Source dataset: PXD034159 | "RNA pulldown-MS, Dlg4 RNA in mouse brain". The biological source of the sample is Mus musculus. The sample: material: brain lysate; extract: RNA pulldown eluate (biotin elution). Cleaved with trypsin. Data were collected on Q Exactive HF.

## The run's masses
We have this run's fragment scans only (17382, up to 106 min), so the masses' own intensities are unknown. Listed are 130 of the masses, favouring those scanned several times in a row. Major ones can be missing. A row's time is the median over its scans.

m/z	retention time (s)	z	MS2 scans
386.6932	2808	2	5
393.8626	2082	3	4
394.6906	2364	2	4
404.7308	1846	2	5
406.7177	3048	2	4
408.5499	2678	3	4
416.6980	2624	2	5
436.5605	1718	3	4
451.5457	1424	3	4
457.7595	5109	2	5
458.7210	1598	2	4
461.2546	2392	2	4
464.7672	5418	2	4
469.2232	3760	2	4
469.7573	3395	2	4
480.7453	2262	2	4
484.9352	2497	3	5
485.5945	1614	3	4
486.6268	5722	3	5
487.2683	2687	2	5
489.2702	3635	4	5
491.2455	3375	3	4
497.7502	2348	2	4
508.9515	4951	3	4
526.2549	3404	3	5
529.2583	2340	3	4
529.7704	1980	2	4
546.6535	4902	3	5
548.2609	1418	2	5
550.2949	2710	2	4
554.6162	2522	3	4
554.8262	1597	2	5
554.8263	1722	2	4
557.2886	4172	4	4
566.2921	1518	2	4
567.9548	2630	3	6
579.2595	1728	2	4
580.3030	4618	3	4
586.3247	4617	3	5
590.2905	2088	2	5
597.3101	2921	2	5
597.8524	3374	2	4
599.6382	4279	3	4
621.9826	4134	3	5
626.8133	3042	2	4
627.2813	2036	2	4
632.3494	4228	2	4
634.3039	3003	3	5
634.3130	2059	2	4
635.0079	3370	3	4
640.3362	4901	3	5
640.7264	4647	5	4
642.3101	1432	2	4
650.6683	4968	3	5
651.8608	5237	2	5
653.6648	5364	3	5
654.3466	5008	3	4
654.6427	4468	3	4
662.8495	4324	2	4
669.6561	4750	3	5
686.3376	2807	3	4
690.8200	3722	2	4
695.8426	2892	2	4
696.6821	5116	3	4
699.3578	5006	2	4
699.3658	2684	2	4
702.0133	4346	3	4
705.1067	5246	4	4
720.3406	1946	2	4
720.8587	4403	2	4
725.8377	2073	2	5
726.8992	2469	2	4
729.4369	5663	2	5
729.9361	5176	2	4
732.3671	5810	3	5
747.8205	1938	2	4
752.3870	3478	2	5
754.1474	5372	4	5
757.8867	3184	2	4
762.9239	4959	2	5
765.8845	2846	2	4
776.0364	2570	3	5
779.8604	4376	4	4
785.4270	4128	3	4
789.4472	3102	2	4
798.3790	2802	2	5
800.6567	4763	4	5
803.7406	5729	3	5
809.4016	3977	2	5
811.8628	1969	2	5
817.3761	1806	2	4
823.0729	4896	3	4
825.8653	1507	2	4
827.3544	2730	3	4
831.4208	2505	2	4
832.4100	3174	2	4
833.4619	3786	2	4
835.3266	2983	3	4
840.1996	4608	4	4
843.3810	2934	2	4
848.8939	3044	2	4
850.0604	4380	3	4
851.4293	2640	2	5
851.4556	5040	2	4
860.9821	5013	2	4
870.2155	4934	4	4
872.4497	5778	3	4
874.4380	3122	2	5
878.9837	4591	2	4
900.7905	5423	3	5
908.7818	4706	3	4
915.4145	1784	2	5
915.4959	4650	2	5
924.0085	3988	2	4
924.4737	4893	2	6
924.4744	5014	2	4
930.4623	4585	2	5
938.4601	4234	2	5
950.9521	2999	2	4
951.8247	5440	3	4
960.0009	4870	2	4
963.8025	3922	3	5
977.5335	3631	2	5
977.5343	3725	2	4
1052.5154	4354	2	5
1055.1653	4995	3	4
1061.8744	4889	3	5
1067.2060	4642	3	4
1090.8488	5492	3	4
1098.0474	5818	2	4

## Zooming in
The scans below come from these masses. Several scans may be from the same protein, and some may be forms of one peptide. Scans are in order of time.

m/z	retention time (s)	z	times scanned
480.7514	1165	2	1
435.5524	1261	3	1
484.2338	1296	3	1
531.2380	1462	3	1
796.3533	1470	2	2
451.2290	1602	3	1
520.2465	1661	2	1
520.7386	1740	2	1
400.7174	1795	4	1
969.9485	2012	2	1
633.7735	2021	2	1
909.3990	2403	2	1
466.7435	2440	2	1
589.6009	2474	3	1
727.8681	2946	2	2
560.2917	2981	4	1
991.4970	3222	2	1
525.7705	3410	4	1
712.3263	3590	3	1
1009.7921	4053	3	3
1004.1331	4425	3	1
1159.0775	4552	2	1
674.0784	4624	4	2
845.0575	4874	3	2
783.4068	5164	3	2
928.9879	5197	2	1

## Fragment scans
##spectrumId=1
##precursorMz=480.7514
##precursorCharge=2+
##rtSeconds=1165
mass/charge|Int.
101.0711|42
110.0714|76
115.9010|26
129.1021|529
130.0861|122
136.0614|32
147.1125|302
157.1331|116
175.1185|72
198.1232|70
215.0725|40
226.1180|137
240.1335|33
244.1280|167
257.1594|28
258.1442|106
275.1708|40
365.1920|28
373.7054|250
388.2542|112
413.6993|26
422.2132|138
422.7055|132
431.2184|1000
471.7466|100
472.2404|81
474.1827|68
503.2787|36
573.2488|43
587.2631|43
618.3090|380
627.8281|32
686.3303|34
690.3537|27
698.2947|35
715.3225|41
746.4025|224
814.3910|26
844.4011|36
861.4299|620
Explained peaks: 147.11 [y1] | 275.17 [y2] | 388.25 [y3] | 244.13 [b2] | 474.18 [b4] | 573.25 [b5] | 686.33 [b6] | 814.39 [b7] | 129.10 [y1-H2O] | 130.09 [y1-NH3] | 257.16 [y2-H2O] | 258.14 [y2-NH3] | 226.12 [b2-H2O] | 471.75 [prec-H2O++] | 472.24 [prec-NH3++] | 101.07 [imm(Q)]
Peptide: DKDDVIQK - 0.99
Source protein: CAP-GLY domain containing linker protein 1 (Clip1, F7CB97)

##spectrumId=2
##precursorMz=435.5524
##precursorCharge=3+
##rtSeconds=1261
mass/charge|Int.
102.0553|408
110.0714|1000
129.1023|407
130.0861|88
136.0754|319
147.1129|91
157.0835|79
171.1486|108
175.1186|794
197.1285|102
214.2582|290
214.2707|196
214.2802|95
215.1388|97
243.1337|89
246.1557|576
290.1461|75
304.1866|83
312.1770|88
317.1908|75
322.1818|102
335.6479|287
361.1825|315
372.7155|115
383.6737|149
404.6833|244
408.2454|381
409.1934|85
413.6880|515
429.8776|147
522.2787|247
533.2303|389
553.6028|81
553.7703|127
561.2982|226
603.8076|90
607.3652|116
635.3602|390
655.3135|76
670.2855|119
Explained peaks: 175.12 [y1] | 290.15 [y2] | 533.23 [y4] | 670.29 [y5] | 335.65 [y5++] | 409.19 [b3] | 522.28 [b4] | 635.36 [b5] | 383.67 [y6-NH3++] | 607.37 [a5] | 429.88 [prec-NH3+++] | 102.06 [imm(E)] | 110.07 [imm(H)]
Peptide: HRDLLHNEDR - 0.99
Source protein: Cleavage and polyadenylation specificity factor subunit 7 (Cpsf7, Q8BTV2)

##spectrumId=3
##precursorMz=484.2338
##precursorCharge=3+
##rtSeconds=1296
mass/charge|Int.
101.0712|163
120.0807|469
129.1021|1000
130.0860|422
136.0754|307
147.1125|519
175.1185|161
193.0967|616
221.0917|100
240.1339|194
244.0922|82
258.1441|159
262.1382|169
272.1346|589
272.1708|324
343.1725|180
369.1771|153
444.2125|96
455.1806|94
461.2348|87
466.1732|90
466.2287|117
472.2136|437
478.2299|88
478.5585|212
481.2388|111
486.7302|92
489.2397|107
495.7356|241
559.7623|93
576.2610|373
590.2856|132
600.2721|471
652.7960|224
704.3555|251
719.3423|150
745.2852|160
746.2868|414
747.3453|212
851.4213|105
Explained peaks: 147.11 [y1] | 262.14 [y2] | 461.23 [y4] | 576.26 [y5] | 704.36 [y6] | 851.42 [y7] | 590.29 [y10++] | 272.13 [b2] | 343.17 [b3] | 472.21 [b4] | 600.27 [b5] | 747.35 [b6] | 495.74 [b8++] | 559.76 [b9++] | 652.80 [b11++] | 129.10 [y1-H2O] | 130.09 [y1-NH3] | 444.21 [y4-NH3] | 481.24 [y8-H2O++] | 486.73 [b8-H2O++] | 719.34 [a6] | 478.23 [prec-H2O+++] | 478.56 [prec-NH3+++] | 244.09 [internal DQ] | 101.07 [imm(Q)] | 120.08 [imm(F)]
Peptide: RN(deam)AEQFKDQADK - 0.99
Source protein: Myosin-9 (Myh9, Q8VDD5)

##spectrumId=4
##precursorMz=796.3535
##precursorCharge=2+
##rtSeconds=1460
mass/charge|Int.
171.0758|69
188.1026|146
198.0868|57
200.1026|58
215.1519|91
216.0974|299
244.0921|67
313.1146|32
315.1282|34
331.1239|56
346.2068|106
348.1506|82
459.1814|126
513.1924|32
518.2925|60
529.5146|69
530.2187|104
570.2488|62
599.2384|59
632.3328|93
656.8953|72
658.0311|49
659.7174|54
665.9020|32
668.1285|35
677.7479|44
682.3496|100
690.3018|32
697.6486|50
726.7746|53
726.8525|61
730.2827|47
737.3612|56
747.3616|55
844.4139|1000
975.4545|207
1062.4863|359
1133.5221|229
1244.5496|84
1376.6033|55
Explained peaks: 346.21 [y3] | 518.29 [y5] | 632.33 [y6] | 747.36 [y7] | 844.41 [y8] | 975.45 [y9] | 1062.49 [y10] | 1133.52 [y11] | 1376.60 [y13] | 216.10 [b2] | 331.12 [b3] | 459.18 [b4] | 530.22 [b5] | 1244.55 [y12-NH3] | 198.09 [b2-H2O] | 313.11 [b3-H2O] | 513.19 [b5-NH3] | 599.24 [b6-H2O] | 730.28 [b7-H2O] | 188.10 [a2] | 200.10 [internal QA] | 244.09 [internal DQ] | 315.13 [internal DQA] | 570.25 [internal PDNTAA]
Peptide: NTDQASMPDNTAAQK - 0.99
Source protein: Myosin-9 (Myh9, Q8VDD5) (or a close relative)

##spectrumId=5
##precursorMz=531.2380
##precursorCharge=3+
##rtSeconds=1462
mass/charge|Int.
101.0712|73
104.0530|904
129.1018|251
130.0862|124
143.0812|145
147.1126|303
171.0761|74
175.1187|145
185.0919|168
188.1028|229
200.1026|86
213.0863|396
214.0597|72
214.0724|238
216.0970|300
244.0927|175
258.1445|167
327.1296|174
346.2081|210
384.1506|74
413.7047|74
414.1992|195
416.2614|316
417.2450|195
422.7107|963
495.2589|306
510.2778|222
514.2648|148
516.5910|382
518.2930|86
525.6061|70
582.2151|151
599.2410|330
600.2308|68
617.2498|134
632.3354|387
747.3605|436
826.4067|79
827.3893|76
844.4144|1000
The same neutral mass as scan 4, in a different charge state and at about the same time. Shared peaks include that scan's b2, y3, y5, y6, y7 and y8.
Explained peaks: 147.11 [y1] | 346.21 [y3] | 417.25 [y4] | 518.29 [y5] | 632.34 [y6] | 747.36 [y7] | 844.41 [y8] | 422.71 [y8++] | 216.10 [b2] | 617.25 [b6] | 129.10 [y1-H2O] | 130.09 [y1-NH3] | 258.14 [y2-NH3] | 826.41 [y8-H2O] | 827.39 [y8-NH3] | 413.70 [y8-H2O++] | 414.20 [y8-NH3++] | 599.24 [b6-H2O] | 600.23 [b6-NH3] | 188.10 [a2] | 143.08 [internal AA] | 185.09 [internal PD-CO] | 200.10 [internal QA] | 213.09 [internal PD] | 244.09 [internal DQ] | 327.13 [internal PDN] | 101.07 [imm(Q)] | 104.05 [imm(M)]
Peptide: NTDQASMPDNTAAQK - 0.99
Source protein: Myosin-9 (Myh9, Q8VDD5) (or a close relative)

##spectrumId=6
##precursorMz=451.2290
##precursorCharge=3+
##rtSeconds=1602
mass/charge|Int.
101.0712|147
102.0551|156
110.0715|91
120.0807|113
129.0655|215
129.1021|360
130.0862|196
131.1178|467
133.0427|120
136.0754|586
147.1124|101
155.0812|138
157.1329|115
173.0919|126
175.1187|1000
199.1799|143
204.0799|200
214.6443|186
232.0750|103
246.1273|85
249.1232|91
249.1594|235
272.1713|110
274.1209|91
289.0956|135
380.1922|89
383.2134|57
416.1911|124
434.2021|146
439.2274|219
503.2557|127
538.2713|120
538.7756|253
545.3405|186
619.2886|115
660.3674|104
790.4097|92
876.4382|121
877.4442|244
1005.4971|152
Explained peaks: 175.12 [y1] | 790.41 [y6] | 877.44 [y7] | 439.23 [y7++] | 538.78 [y9++] | 101.07 [imm(Q)] | 102.06 [imm(E)]
Peptide: TSSKASAEMRQR - 0.90
Source protein: Cytoplasmic dynein 2 light intermediate chain 1 (Dync2li1, Q8K0T2)

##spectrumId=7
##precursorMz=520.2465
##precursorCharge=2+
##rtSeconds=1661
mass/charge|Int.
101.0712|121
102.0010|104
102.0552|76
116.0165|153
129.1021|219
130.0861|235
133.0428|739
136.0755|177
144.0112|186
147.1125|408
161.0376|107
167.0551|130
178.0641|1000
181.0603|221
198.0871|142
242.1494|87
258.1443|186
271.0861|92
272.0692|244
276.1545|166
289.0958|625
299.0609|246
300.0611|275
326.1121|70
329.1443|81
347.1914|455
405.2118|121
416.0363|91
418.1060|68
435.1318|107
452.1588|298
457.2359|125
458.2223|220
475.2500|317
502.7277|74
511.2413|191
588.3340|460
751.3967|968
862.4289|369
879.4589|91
Explained peaks: 147.11 [y1] | 276.15 [y2] | 347.19 [y3] | 475.25 [y4] | 588.33 [y5] | 751.40 [y6] | 879.46 [y7] | 289.10 [b2] | 452.16 [b3] | 129.10 [y1-H2O] | 130.09 [y1-NH3] | 258.14 [y2-H2O] | 457.24 [y4-H2O] | 458.22 [y4-NH3] | 862.43 [y7-NH3] | 271.09 [b2-H2O] | 272.07 [b2-NH3] | 435.13 [b3-NH3] | 133.04 [a1] | 511.24 [prec-H2O++] | 242.15 [internal LQ] | 329.14 [internal QAE] | 405.21 [internal QYL] | 101.07 [imm(Q)] | 102.06 [imm(E)] | 136.08 [imm(Y)]
Peptide: C(cam)QYLQAEK - 0.99
Source protein: Myosin-9 (Myh9, Q8VDD5)

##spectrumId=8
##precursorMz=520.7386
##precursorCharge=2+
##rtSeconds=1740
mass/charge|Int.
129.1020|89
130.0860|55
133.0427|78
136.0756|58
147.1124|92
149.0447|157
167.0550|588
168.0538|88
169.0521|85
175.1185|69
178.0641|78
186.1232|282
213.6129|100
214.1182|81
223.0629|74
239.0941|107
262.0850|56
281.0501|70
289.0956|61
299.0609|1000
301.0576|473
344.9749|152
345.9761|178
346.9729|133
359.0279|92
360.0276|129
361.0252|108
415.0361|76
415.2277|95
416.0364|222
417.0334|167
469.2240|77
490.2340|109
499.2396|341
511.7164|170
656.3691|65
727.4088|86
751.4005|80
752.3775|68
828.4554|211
Explained peaks: 147.11 [y1] | 752.38 [y6] | 289.10 [b2] | 129.10 [y1-H2O] | 130.09 [y1-NH3] | 133.04 [a1] | 136.08 [imm(Y)]
Peptide: C(cam)QYLQ(deam)AEK - 0.35 / C(cam)Q(deam)YLQAEK - 0.05
Source protein: Myosin-9 (Myh9, Q8VDD5), if the peptide is right

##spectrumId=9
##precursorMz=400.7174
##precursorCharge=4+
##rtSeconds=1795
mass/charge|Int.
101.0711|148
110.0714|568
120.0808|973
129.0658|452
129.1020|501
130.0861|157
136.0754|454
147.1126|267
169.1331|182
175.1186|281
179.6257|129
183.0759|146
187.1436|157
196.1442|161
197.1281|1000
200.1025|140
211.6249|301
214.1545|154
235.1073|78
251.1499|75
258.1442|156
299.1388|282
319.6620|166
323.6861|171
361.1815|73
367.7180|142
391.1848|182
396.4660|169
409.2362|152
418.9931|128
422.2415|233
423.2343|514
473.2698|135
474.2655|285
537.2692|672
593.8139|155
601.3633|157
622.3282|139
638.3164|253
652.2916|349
Explained peaks: 147.11 [y1] | 422.24 [y3] | 211.62 [y3++] | 537.27 [y4] | 638.32 [y5] | 319.66 [y5++] | 593.81 [y10++] | 129.10 [y1-H2O] | 130.09 [y1-NH3] | 179.63 [y3-CH4SO++] | 473.27 [y4-CH4SO] | 323.69 [b6-H2O++] | 423.23 [b8-H2O++] | 101.07 [a1] | 214.15 [a2] | 110.07 [imm(H)]
Peptide: QIATLHAQVTDM(ox)KK - 0.90
Source protein: Myosin-9 (Myh9, Q8VDD5)

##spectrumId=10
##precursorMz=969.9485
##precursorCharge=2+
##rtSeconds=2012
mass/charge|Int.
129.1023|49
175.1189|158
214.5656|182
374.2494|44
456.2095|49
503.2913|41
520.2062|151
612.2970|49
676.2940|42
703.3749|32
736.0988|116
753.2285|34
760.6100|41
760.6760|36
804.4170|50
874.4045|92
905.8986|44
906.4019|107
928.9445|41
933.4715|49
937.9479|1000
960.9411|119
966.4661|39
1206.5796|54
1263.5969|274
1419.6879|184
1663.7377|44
Explained peaks: 175.12 [y1] | 374.25 [y3] | 503.29 [y4] | 703.37 [y6] | 804.42 [y7] | 933.47 [y8] | 1206.58 [y10] | 1263.60 [y11] | 1419.69 [y13] | 1663.74 [y15] | 905.90 [y16++] | 520.21 [b4] | 676.29 [b6] | 456.21 [b4-CH4SO] | 612.30 [b6-CH4SO] | 937.95 [prec-CH4SO++] | 960.94 [prec-H2O++]
Peptide: KM(ox)EDGVGC(cam)LETAEEAKR - 0.99
Source protein: Myosin-9 (Myh9, Q8VDD5)

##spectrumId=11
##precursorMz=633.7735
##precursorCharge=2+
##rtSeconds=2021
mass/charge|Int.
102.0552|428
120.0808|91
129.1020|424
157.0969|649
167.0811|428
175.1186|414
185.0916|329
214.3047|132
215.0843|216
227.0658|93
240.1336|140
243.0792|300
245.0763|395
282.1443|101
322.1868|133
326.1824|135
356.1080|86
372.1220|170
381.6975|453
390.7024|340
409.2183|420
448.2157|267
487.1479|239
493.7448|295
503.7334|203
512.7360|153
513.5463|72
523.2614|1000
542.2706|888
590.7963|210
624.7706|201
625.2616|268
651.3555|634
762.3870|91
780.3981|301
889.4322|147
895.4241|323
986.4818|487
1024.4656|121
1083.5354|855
Explained peaks: 175.12 [y1] | 322.19 [y2] | 409.22 [y3] | 523.26 [y4] | 651.36 [y5] | 326.18 [y5++] | 780.40 [y6] | 390.70 [y6++] | 895.42 [y7] | 448.22 [y7++] | 1024.47 [y8] | 512.74 [y8++] | 243.08 [b2] | 372.12 [b3] | 487.15 [b4] | 762.39 [y6-H2O] | 381.70 [y6-H2O++] | 503.73 [y8-H2O++] | 215.08 [a2] | 624.77 [prec-H2O++] | 625.26 [prec-NH3++] | 227.07 [internal ED-H2O] | 245.08 [internal ED] | 102.06 [imm(E)] | 120.08 [imm(F)]
Peptide: (pyro)-QMEDEKNSFR - 0.99
Source protein: Myosin-9 (Myh9, Q8VDD5)
Probable second peptide in the scan: SPPPGMGLNQNR, 2+, precursor 634.31. Ions: 185.09 [b2] | 282.14 [b3] | 889.43 [y8] | 986.48 [y9] | 1083.54 [y10]

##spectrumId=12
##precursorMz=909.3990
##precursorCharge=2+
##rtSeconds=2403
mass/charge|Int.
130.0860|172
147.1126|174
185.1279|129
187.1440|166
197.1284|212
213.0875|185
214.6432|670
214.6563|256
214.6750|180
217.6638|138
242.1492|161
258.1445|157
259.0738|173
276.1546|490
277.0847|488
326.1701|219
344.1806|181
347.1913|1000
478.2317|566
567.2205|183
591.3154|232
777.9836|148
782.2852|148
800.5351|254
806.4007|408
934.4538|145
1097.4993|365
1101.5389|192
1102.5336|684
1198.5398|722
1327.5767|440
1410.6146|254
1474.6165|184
Explained peaks: 147.11 [y1] | 276.15 [y2] | 347.19 [y3] | 478.23 [y4] | 591.32 [y5] | 806.40 [y7] | 1097.50 [y9] | 1198.54 [y10] | 1327.58 [y11] | 1474.62 [y12] | 344.18 [b3] | 130.09 [y1-NH3] | 258.14 [y2-H2O] | 1410.61 [y12-CH4SO] | 197.13 [b2-H2O] | 326.17 [b3-H2O] | 187.14 [a2] | 242.15 [internal QL] | 259.07 [internal EM(ox)-H2O] | 277.08 [internal EM(ox)]
Peptide: LTEM(ox)ETM(diox)QSQLMAEK - 0.90
Source protein: Myosin-9 (Myh9, Q8VDD5)

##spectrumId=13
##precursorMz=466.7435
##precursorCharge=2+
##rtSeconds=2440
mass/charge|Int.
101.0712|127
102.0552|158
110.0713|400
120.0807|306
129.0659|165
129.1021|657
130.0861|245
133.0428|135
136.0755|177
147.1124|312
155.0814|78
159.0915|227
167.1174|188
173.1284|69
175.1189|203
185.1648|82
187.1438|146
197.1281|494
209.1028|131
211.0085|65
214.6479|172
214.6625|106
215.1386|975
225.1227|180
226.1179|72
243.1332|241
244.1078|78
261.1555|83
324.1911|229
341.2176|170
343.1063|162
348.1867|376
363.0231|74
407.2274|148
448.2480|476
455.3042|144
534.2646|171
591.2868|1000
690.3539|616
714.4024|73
Explained peaks: 147.11 [y1] | 261.16 [y2] | 348.19 [y3] | 534.26 [y4] | 591.29 [y5] | 690.35 [y6] | 243.13 [b2] | 129.10 [y1-H2O] | 130.09 [y1-NH3] | 225.12 [b2-H2O] | 324.19 [b3-H2O] | 102.06 [a1] | 215.14 [a2] | 244.11 [internal GW] | 159.09 [imm(W)]
Peptide: EIVGWSNK - 0.99
Source protein: Glutamate decarboxylase 1 (Gad1, P48318)

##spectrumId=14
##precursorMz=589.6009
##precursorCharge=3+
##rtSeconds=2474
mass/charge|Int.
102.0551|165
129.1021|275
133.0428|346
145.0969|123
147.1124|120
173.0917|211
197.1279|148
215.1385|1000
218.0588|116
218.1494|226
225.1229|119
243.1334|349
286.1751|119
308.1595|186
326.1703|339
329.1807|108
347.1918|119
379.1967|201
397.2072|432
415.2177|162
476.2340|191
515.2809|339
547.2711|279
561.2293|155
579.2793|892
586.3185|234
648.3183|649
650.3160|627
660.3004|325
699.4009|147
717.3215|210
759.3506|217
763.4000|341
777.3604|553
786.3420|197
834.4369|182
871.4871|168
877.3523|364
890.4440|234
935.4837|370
Explained peaks: 147.11 [y1] | 218.15 [y2] | 347.19 [y3] | 476.23 [y4] | 547.27 [y5] | 648.32 [y6] | 777.36 [y7] | 890.44 [y8] | 561.23 [b5] | 660.30 [b6] | 717.32 [b7] | 877.35 [b8] | 129.10 [y1-H2O] | 329.18 [y3-H2O] | 759.35 [y7-H2O] | 415.22 [internal LETA] | 102.06 [imm(E)] | 133.04 [imm(C(cam))]
Peptide: KMEDGVGC(cam)LETAEEAK - 0.99
Source protein: Myosin-9 (Myh9, Q8VDD5)

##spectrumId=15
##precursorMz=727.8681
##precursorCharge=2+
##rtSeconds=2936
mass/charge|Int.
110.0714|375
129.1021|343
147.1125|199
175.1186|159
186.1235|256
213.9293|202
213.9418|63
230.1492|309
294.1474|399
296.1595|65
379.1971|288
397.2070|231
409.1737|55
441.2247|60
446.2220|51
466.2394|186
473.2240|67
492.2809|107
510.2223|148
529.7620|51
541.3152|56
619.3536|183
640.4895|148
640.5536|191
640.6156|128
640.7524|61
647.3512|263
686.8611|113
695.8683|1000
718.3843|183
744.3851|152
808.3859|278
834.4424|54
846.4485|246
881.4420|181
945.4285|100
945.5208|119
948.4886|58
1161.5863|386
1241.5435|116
Explained peaks: 147.11 [y1] | 294.15 [y2] | 409.17 [y3] | 510.22 [y4] | 808.39 [y7] | 473.22 [y8++] | 529.76 [y9++] | 296.16 [b3] | 397.21 [b4] | 647.35 [b6] | 718.38 [b7] | 846.45 [b8] | 945.52 [b9] | 1161.59 [b11] | 129.10 [y1-H2O] | 230.15 [y2-CH4SO] | 446.22 [y4-CH4SO] | 744.39 [y7-CH4SO] | 881.44 [y8-CH4SO] | 441.22 [y8-CH4SO++] | 379.20 [b4-H2O] | 492.28 [b5-H2O] | 619.35 [a6] | 695.87 [prec-CH4SO++] | 110.07 [imm(H)]
Peptide: (pyro)-QIATLHAQVTDM(ox)K - 0.99
Source protein: Myosin-9 (Myh9, Q8VDD5)

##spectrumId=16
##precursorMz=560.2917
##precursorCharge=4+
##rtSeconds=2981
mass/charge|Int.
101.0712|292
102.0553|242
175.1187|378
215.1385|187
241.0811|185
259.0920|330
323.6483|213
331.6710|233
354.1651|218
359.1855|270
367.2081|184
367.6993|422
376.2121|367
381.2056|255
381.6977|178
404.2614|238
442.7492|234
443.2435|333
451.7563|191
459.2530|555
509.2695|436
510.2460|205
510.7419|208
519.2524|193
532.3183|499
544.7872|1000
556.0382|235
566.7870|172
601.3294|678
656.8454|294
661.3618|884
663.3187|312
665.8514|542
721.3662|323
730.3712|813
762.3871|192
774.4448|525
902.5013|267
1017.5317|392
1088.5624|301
Explained peaks: 175.12 [y1] | 404.26 [y3] | 532.32 [y4] | 661.36 [y5] | 774.44 [y6] | 902.50 [y7] | 451.76 [y7++] | 1017.53 [y8] | 509.27 [y8++] | 1088.56 [y9] | 544.79 [y9++] | 601.33 [y10++] | 665.85 [y11++] | 730.37 [y12++] | 519.25 [b9++] | 442.75 [y7-H2O++] | 443.24 [y7-NH3++] | 656.85 [y11-H2O++] | 721.37 [y12-H2O++] | 376.21 [b3-H2O] | 663.32 [b6-NH3] | 331.67 [b6-H2O++] | 762.39 [b7-NH3] | 381.21 [b7-H2O++] | 381.70 [b7-NH3++] | 510.25 [b9-H2O++] | 510.74 [b9-NH3++] | 566.79 [b10-H2O++] | 101.07 [a1] | 556.04 [prec-NH3++++] | 241.08 [internal EE-H2O] | 259.09 [internal EE] | 102.06 [imm(E)]
Peptide: QKHSQAVEELADQLEQTKR - 0.99
Source protein: Myosin-9 (Myh9, Q8VDD5)

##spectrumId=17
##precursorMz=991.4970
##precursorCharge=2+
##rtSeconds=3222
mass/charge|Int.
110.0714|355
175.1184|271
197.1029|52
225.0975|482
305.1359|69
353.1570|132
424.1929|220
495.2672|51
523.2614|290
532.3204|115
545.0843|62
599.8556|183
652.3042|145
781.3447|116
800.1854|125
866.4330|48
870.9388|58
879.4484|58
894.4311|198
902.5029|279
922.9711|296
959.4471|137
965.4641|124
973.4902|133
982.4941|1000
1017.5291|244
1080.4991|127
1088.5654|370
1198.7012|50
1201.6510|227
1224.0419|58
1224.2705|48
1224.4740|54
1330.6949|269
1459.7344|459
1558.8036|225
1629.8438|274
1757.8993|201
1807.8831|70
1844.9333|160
Compared with scan 16, the neutral mass is about 256.16 Da lighter. Recurring here: that scan's y1, y4, y7, y8 and y9.
Explained peaks: 175.12 [y1] | 532.32 [y4] | 902.50 [y7] | 1017.53 [y8] | 1088.57 [y9] | 1201.65 [y10] | 1330.69 [y11] | 1459.73 [y12] | 1558.80 [y13] | 1629.84 [y14] | 1757.90 [y15] | 879.45 [y15++] | 1844.93 [y16] | 922.97 [y16++] | 225.10 [b2] | 353.16 [b3] | 424.19 [b4] | 523.26 [b5] | 652.30 [b6] | 781.34 [b7] | 894.43 [b8] | 965.46 [b9] | 1080.50 [b10] | 1807.88 [b16] | 870.94 [y15-NH3++] | 197.10 [a2] | 495.27 [a5] | 866.43 [a8] | 982.49 [prec-H2O++] | 110.07 [imm(H)]
Peptide: HSQAVEELADQLEQTKR - 0.99
Source protein: Myosin-9 (Myh9, Q8VDD5)

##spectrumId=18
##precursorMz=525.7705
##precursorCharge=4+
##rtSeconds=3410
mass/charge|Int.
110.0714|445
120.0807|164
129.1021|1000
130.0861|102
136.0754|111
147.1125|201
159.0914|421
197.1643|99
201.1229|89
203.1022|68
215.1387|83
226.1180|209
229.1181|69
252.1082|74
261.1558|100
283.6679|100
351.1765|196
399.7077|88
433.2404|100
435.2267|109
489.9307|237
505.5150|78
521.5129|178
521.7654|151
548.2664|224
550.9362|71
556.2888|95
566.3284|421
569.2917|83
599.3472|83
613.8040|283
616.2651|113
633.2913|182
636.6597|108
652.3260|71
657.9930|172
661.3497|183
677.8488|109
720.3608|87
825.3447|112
Explained peaks: 147.11 [y1] | 261.16 [y2] | 433.24 [y4] | 548.27 [y5] | 661.35 [y6] | 399.71 [y7++] | 435.23 [y8++] | 556.29 [y10++] | 613.80 [y11++] | 677.85 [y12++] | 489.93 [y13+++] | 657.99 [y17+++] | 633.29 [b5] | 720.36 [b12++] | 129.10 [y1-H2O] | 130.09 [y1-NH3] | 569.29 [b5-CH4SO] | 616.27 [b5-NH3] | 521.51 [prec-NH3++++] | 201.12 [internal DL-CO] | 229.12 [internal DL] | 110.07 [imm(H)] | 521.77 [prec-NH3++++ isotope]
Peptide: KLEM(ox)DLKDLEAHIDTANK - 0.99
Source protein: Myosin-9 (Myh9, Q8VDD5)

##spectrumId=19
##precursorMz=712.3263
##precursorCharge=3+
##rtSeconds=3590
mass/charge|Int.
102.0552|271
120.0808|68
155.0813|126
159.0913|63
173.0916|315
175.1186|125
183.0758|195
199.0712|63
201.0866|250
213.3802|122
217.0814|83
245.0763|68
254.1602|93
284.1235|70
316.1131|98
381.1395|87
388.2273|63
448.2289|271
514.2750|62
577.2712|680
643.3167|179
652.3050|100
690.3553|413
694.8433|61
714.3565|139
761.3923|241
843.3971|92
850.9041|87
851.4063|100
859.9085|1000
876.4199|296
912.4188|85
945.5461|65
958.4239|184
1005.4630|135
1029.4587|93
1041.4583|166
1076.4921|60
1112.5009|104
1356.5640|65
Explained peaks: nothing assigned
Peptide: not identified

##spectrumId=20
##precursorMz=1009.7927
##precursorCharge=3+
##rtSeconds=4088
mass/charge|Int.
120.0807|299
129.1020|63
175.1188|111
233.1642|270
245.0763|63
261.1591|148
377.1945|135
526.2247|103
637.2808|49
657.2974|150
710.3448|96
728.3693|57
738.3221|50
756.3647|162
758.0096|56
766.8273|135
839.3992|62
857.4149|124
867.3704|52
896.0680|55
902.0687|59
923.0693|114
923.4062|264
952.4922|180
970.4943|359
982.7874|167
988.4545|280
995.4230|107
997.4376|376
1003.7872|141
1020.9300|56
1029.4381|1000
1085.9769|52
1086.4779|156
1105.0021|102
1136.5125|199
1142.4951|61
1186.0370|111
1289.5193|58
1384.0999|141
Explained peaks: 175.12 [y1] | 377.19 [y3] | 637.28 [y5] | 738.32 [y6] | 867.37 [y7] | 995.42 [y8] | 1142.50 [y9] | 1289.52 [y10] | 766.83 [y12++] | 1029.44 [y17++] | 1085.98 [y18++] | 1136.51 [y19++] | 1186.04 [y20++] | 1384.10 [y24++] | 923.07 [y24+++] | 261.16 [b2] | 657.30 [b6] | 756.36 [b7] | 857.41 [b8] | 970.49 [b9] | 997.44 [y17-CH4SO++] | 1020.93 [y17-NH3++] | 839.40 [b8-H2O] | 952.49 [b9-H2O] | 233.16 [a2] | 728.37 [a7] | 988.45 [prec-CH4SO+++] | 1003.79 [prec-H2O+++] | 526.22 [internal PGQQD] | 120.08 [imm(F)] | 923.41 [y24+++ isotope]
Peptide: FLSN(deam)GHVTIPGQQDKDM(ox)FQETMEAMR - 0.95
Source protein: Myosin-9 (Myh9, Q8VDD5)

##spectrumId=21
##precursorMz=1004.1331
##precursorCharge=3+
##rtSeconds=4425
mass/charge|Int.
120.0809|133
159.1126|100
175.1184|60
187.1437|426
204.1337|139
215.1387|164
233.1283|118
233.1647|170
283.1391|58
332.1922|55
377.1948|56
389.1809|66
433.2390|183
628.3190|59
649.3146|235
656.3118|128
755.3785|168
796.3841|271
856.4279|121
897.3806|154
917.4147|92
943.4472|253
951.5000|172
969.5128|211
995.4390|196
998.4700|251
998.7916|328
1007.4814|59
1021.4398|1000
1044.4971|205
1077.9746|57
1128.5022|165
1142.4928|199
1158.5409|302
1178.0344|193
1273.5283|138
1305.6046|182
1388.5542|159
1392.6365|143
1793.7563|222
Relative to scan 20, the neutral mass is about 16.98 Da lighter. Shared peaks include that scan's y1, y3 and y9. Moved by the same mass, divided by the ion's charge: scan 20's y24+++ to 917.41.
Explained peaks: 175.12 [y1] | 377.19 [y3] | 1142.49 [y9] | 1273.53 [y10] | 1388.55 [y11] | 1021.44 [y17++] | 1077.97 [y18++] | 1128.50 [y19++] | 1178.03 [y20++] | 917.41 [y24+++] | 656.31 [b6] | 755.38 [b7] | 856.43 [b8] | 969.51 [b9] | 951.50 [b9-H2O] | 233.16 [a2] | 628.32 [a6] | 187.14 [internal TI-CO] | 215.14 [internal TI] | 283.14 [internal PGQ] | 120.08 [imm(F)]
Peptide: FLSNGHVTIPGQQDKDMFQETMEAMR - 0.90
Source protein: Myosin-9 (Myh9, Q8VDD5)

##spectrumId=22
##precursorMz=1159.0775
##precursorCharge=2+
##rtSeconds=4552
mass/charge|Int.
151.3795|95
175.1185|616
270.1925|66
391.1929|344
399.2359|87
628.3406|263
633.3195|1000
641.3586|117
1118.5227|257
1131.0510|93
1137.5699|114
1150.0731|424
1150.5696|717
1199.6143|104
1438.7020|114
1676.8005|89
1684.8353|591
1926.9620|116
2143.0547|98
Explained peaks: 175.12 [y1] | 391.19 [y3] | 633.32 [y5] | 1118.52 [y9] | 1676.80 [y14] | 270.19 [b2] | 399.24 [b3] | 641.36 [b5] | 1199.61 [b10] | 1684.84 [b14] | 1926.96 [b16] | 2143.05 [b18] | 1150.07 [prec-H2O++] | 1150.57 [prec-NH3++]
Peptide: IRELETQISELQEDLESER - 0.90
Source protein: Myosin-9 (Myh9, Q8VDD5)

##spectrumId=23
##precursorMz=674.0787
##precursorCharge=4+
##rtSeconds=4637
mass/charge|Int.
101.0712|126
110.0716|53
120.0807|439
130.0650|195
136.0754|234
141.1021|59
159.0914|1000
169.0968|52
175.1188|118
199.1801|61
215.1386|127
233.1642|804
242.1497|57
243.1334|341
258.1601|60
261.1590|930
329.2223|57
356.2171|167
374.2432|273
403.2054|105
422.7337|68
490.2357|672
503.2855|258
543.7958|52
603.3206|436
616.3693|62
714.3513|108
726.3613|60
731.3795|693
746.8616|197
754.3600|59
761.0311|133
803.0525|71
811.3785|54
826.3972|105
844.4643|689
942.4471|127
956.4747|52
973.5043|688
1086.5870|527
Explained peaks: 175.12 [y1] | 403.21 [y3] | 490.24 [y4] | 603.32 [y5] | 731.38 [y6] | 844.46 [y7] | 422.73 [y7++] | 714.35 [y6-NH3] | 101.07 [imm(Q)]
Peptide: SEADSDKN(deam)STISELRSQLQISNNR - 0.50 / SEADSDKNSTISELR(cit)SQLQISNNR - 0.20 / SEADSDKNSTISELRSQ(deam)LQISNNR - 0.15
Source protein: Desmoplakin (Dsp, E9Q557)

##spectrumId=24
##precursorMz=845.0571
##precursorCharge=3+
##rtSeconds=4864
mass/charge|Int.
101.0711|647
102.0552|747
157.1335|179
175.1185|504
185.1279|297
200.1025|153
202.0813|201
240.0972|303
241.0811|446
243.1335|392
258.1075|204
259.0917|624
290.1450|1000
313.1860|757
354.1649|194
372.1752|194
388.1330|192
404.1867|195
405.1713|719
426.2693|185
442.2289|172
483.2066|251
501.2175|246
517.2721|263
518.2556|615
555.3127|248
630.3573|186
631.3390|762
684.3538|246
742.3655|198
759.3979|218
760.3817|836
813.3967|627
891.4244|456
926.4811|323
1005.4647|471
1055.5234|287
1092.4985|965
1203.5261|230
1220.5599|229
Explained peaks: nothing assigned
Peptide: no confident match

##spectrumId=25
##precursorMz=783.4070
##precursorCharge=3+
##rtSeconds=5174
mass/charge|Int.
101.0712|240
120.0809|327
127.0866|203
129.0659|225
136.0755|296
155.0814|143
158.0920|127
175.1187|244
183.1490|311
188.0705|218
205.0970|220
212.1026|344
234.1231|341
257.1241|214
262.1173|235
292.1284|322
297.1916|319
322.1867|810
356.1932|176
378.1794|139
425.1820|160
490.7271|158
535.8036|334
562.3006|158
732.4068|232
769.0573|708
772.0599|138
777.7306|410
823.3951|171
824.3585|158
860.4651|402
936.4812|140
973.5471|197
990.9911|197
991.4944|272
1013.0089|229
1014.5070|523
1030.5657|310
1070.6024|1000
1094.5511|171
Explained peaks: nothing assigned
Peptide: not identified

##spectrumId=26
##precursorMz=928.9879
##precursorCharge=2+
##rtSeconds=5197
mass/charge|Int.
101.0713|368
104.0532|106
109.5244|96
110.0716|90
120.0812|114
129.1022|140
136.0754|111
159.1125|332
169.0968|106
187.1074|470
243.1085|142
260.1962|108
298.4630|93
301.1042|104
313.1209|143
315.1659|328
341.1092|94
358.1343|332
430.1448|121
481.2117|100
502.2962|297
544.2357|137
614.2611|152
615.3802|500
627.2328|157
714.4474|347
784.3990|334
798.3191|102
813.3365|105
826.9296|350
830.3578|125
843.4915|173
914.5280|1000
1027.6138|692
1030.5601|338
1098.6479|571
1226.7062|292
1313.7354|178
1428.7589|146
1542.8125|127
Explained peaks: 260.20 [y2] | 502.30 [y4] | 615.38 [y5] | 714.45 [y6] | 843.49 [y7] | 914.53 [y8] | 1027.61 [y9] | 1098.65 [y10] | 1226.71 [y11] | 1313.74 [y12] | 1428.76 [y13] | 1542.81 [y14] | 187.11 [b2] | 315.17 [b3] | 544.24 [b5] | 830.36 [b8] | 129.10 [y1-H2O] | 826.93 [y15-H2O++] | 169.10 [b2-H2O] | 813.34 [b8-NH3] | 159.11 [a2] | 243.11 [internal QN] | 358.13 [internal QND] | 101.07 [imm(Q)]
Peptide: SVQNDSQALAEVLNQLK - 0.99
Source protein: Desmoplakin (Dsp, E9Q557)

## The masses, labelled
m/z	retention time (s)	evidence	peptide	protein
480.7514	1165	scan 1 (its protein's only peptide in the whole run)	DKDDVIQK	Clip1 (rests on one peptide)
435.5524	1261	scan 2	HRDLLHNEDR	Cpsf7
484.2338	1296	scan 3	RN(deam)AEQFKDQADK	Myh9
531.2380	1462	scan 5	NTDQASMPDNTAAQK	Myh9 (or a close relative)
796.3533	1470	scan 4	NTDQASMPDNTAAQK	Myh9 (or a close relative)
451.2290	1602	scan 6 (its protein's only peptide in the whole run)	TSSKASAEMRQR	Dync2li1 (rests on one peptide)
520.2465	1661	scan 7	C(cam)QYLQAEK	Myh9
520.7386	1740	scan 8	C(cam)QYLQ(deam)AEK (only a guess)	Myh9, if the peptide is right
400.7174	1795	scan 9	QIATLHAQVTDM(ox)KK	Myh9
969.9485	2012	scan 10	KM(ox)EDGVGC(cam)LETAEEAKR	Myh9
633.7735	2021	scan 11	(pyro)-QMEDEKNSFR	Myh9
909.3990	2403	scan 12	LTEM(ox)ETM(diox)QSQLMAEK	Myh9
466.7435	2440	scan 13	EIVGWSNK	Gad1
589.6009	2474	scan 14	KMEDGVGC(cam)LETAEEAK	Myh9
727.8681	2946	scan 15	(pyro)-QIATLHAQVTDM(ox)K	Myh9
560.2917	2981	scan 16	QKHSQAVEELADQLEQTKR	Myh9
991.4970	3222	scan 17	HSQAVEELADQLEQTKR	Myh9
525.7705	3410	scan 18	KLEM(ox)DLKDLEAHIDTANK	Myh9
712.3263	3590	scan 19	no label	-
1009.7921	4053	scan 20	FLSN(deam)GHVTIPGQQDKDM(ox)FQETMEAMR	Myh9
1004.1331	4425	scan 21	FLSNGHVTIPGQQDKDMFQETMEAMR	Myh9
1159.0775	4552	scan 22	IRELETQISELQEDLESER	Myh9
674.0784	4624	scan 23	SEADSDKN(deam)STISELRSQLQISNNR (site uncertain)	Dsp
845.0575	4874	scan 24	no label	-
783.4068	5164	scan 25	no label	-
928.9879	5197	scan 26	SVQNDSQALAEVLNQLK	Dsp

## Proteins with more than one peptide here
- Scans 3, 4, 5, 7, 9, 10, 11, 12, 14, 15, 16, 17, 18, 20, 21 and 22: 14 peptides of Myosin-9 (Myh9, Q8VDD5). These scans cover residues 302-327, 359-373, 868-882, 931-938, 1106-1124, 1192-1210, 1333-1342, 1358-1388, 1614-1631 and 1856-1867 of its 1960 residues. 1 of the peptides could also come from a close relative. Scan 8 may belong here too.
- Scans 23 and 26: 2 peptides of Desmoplakin (Dsp, E9Q557). These scans cover residues 723-739 and 1751-1774 of its 2883 residues.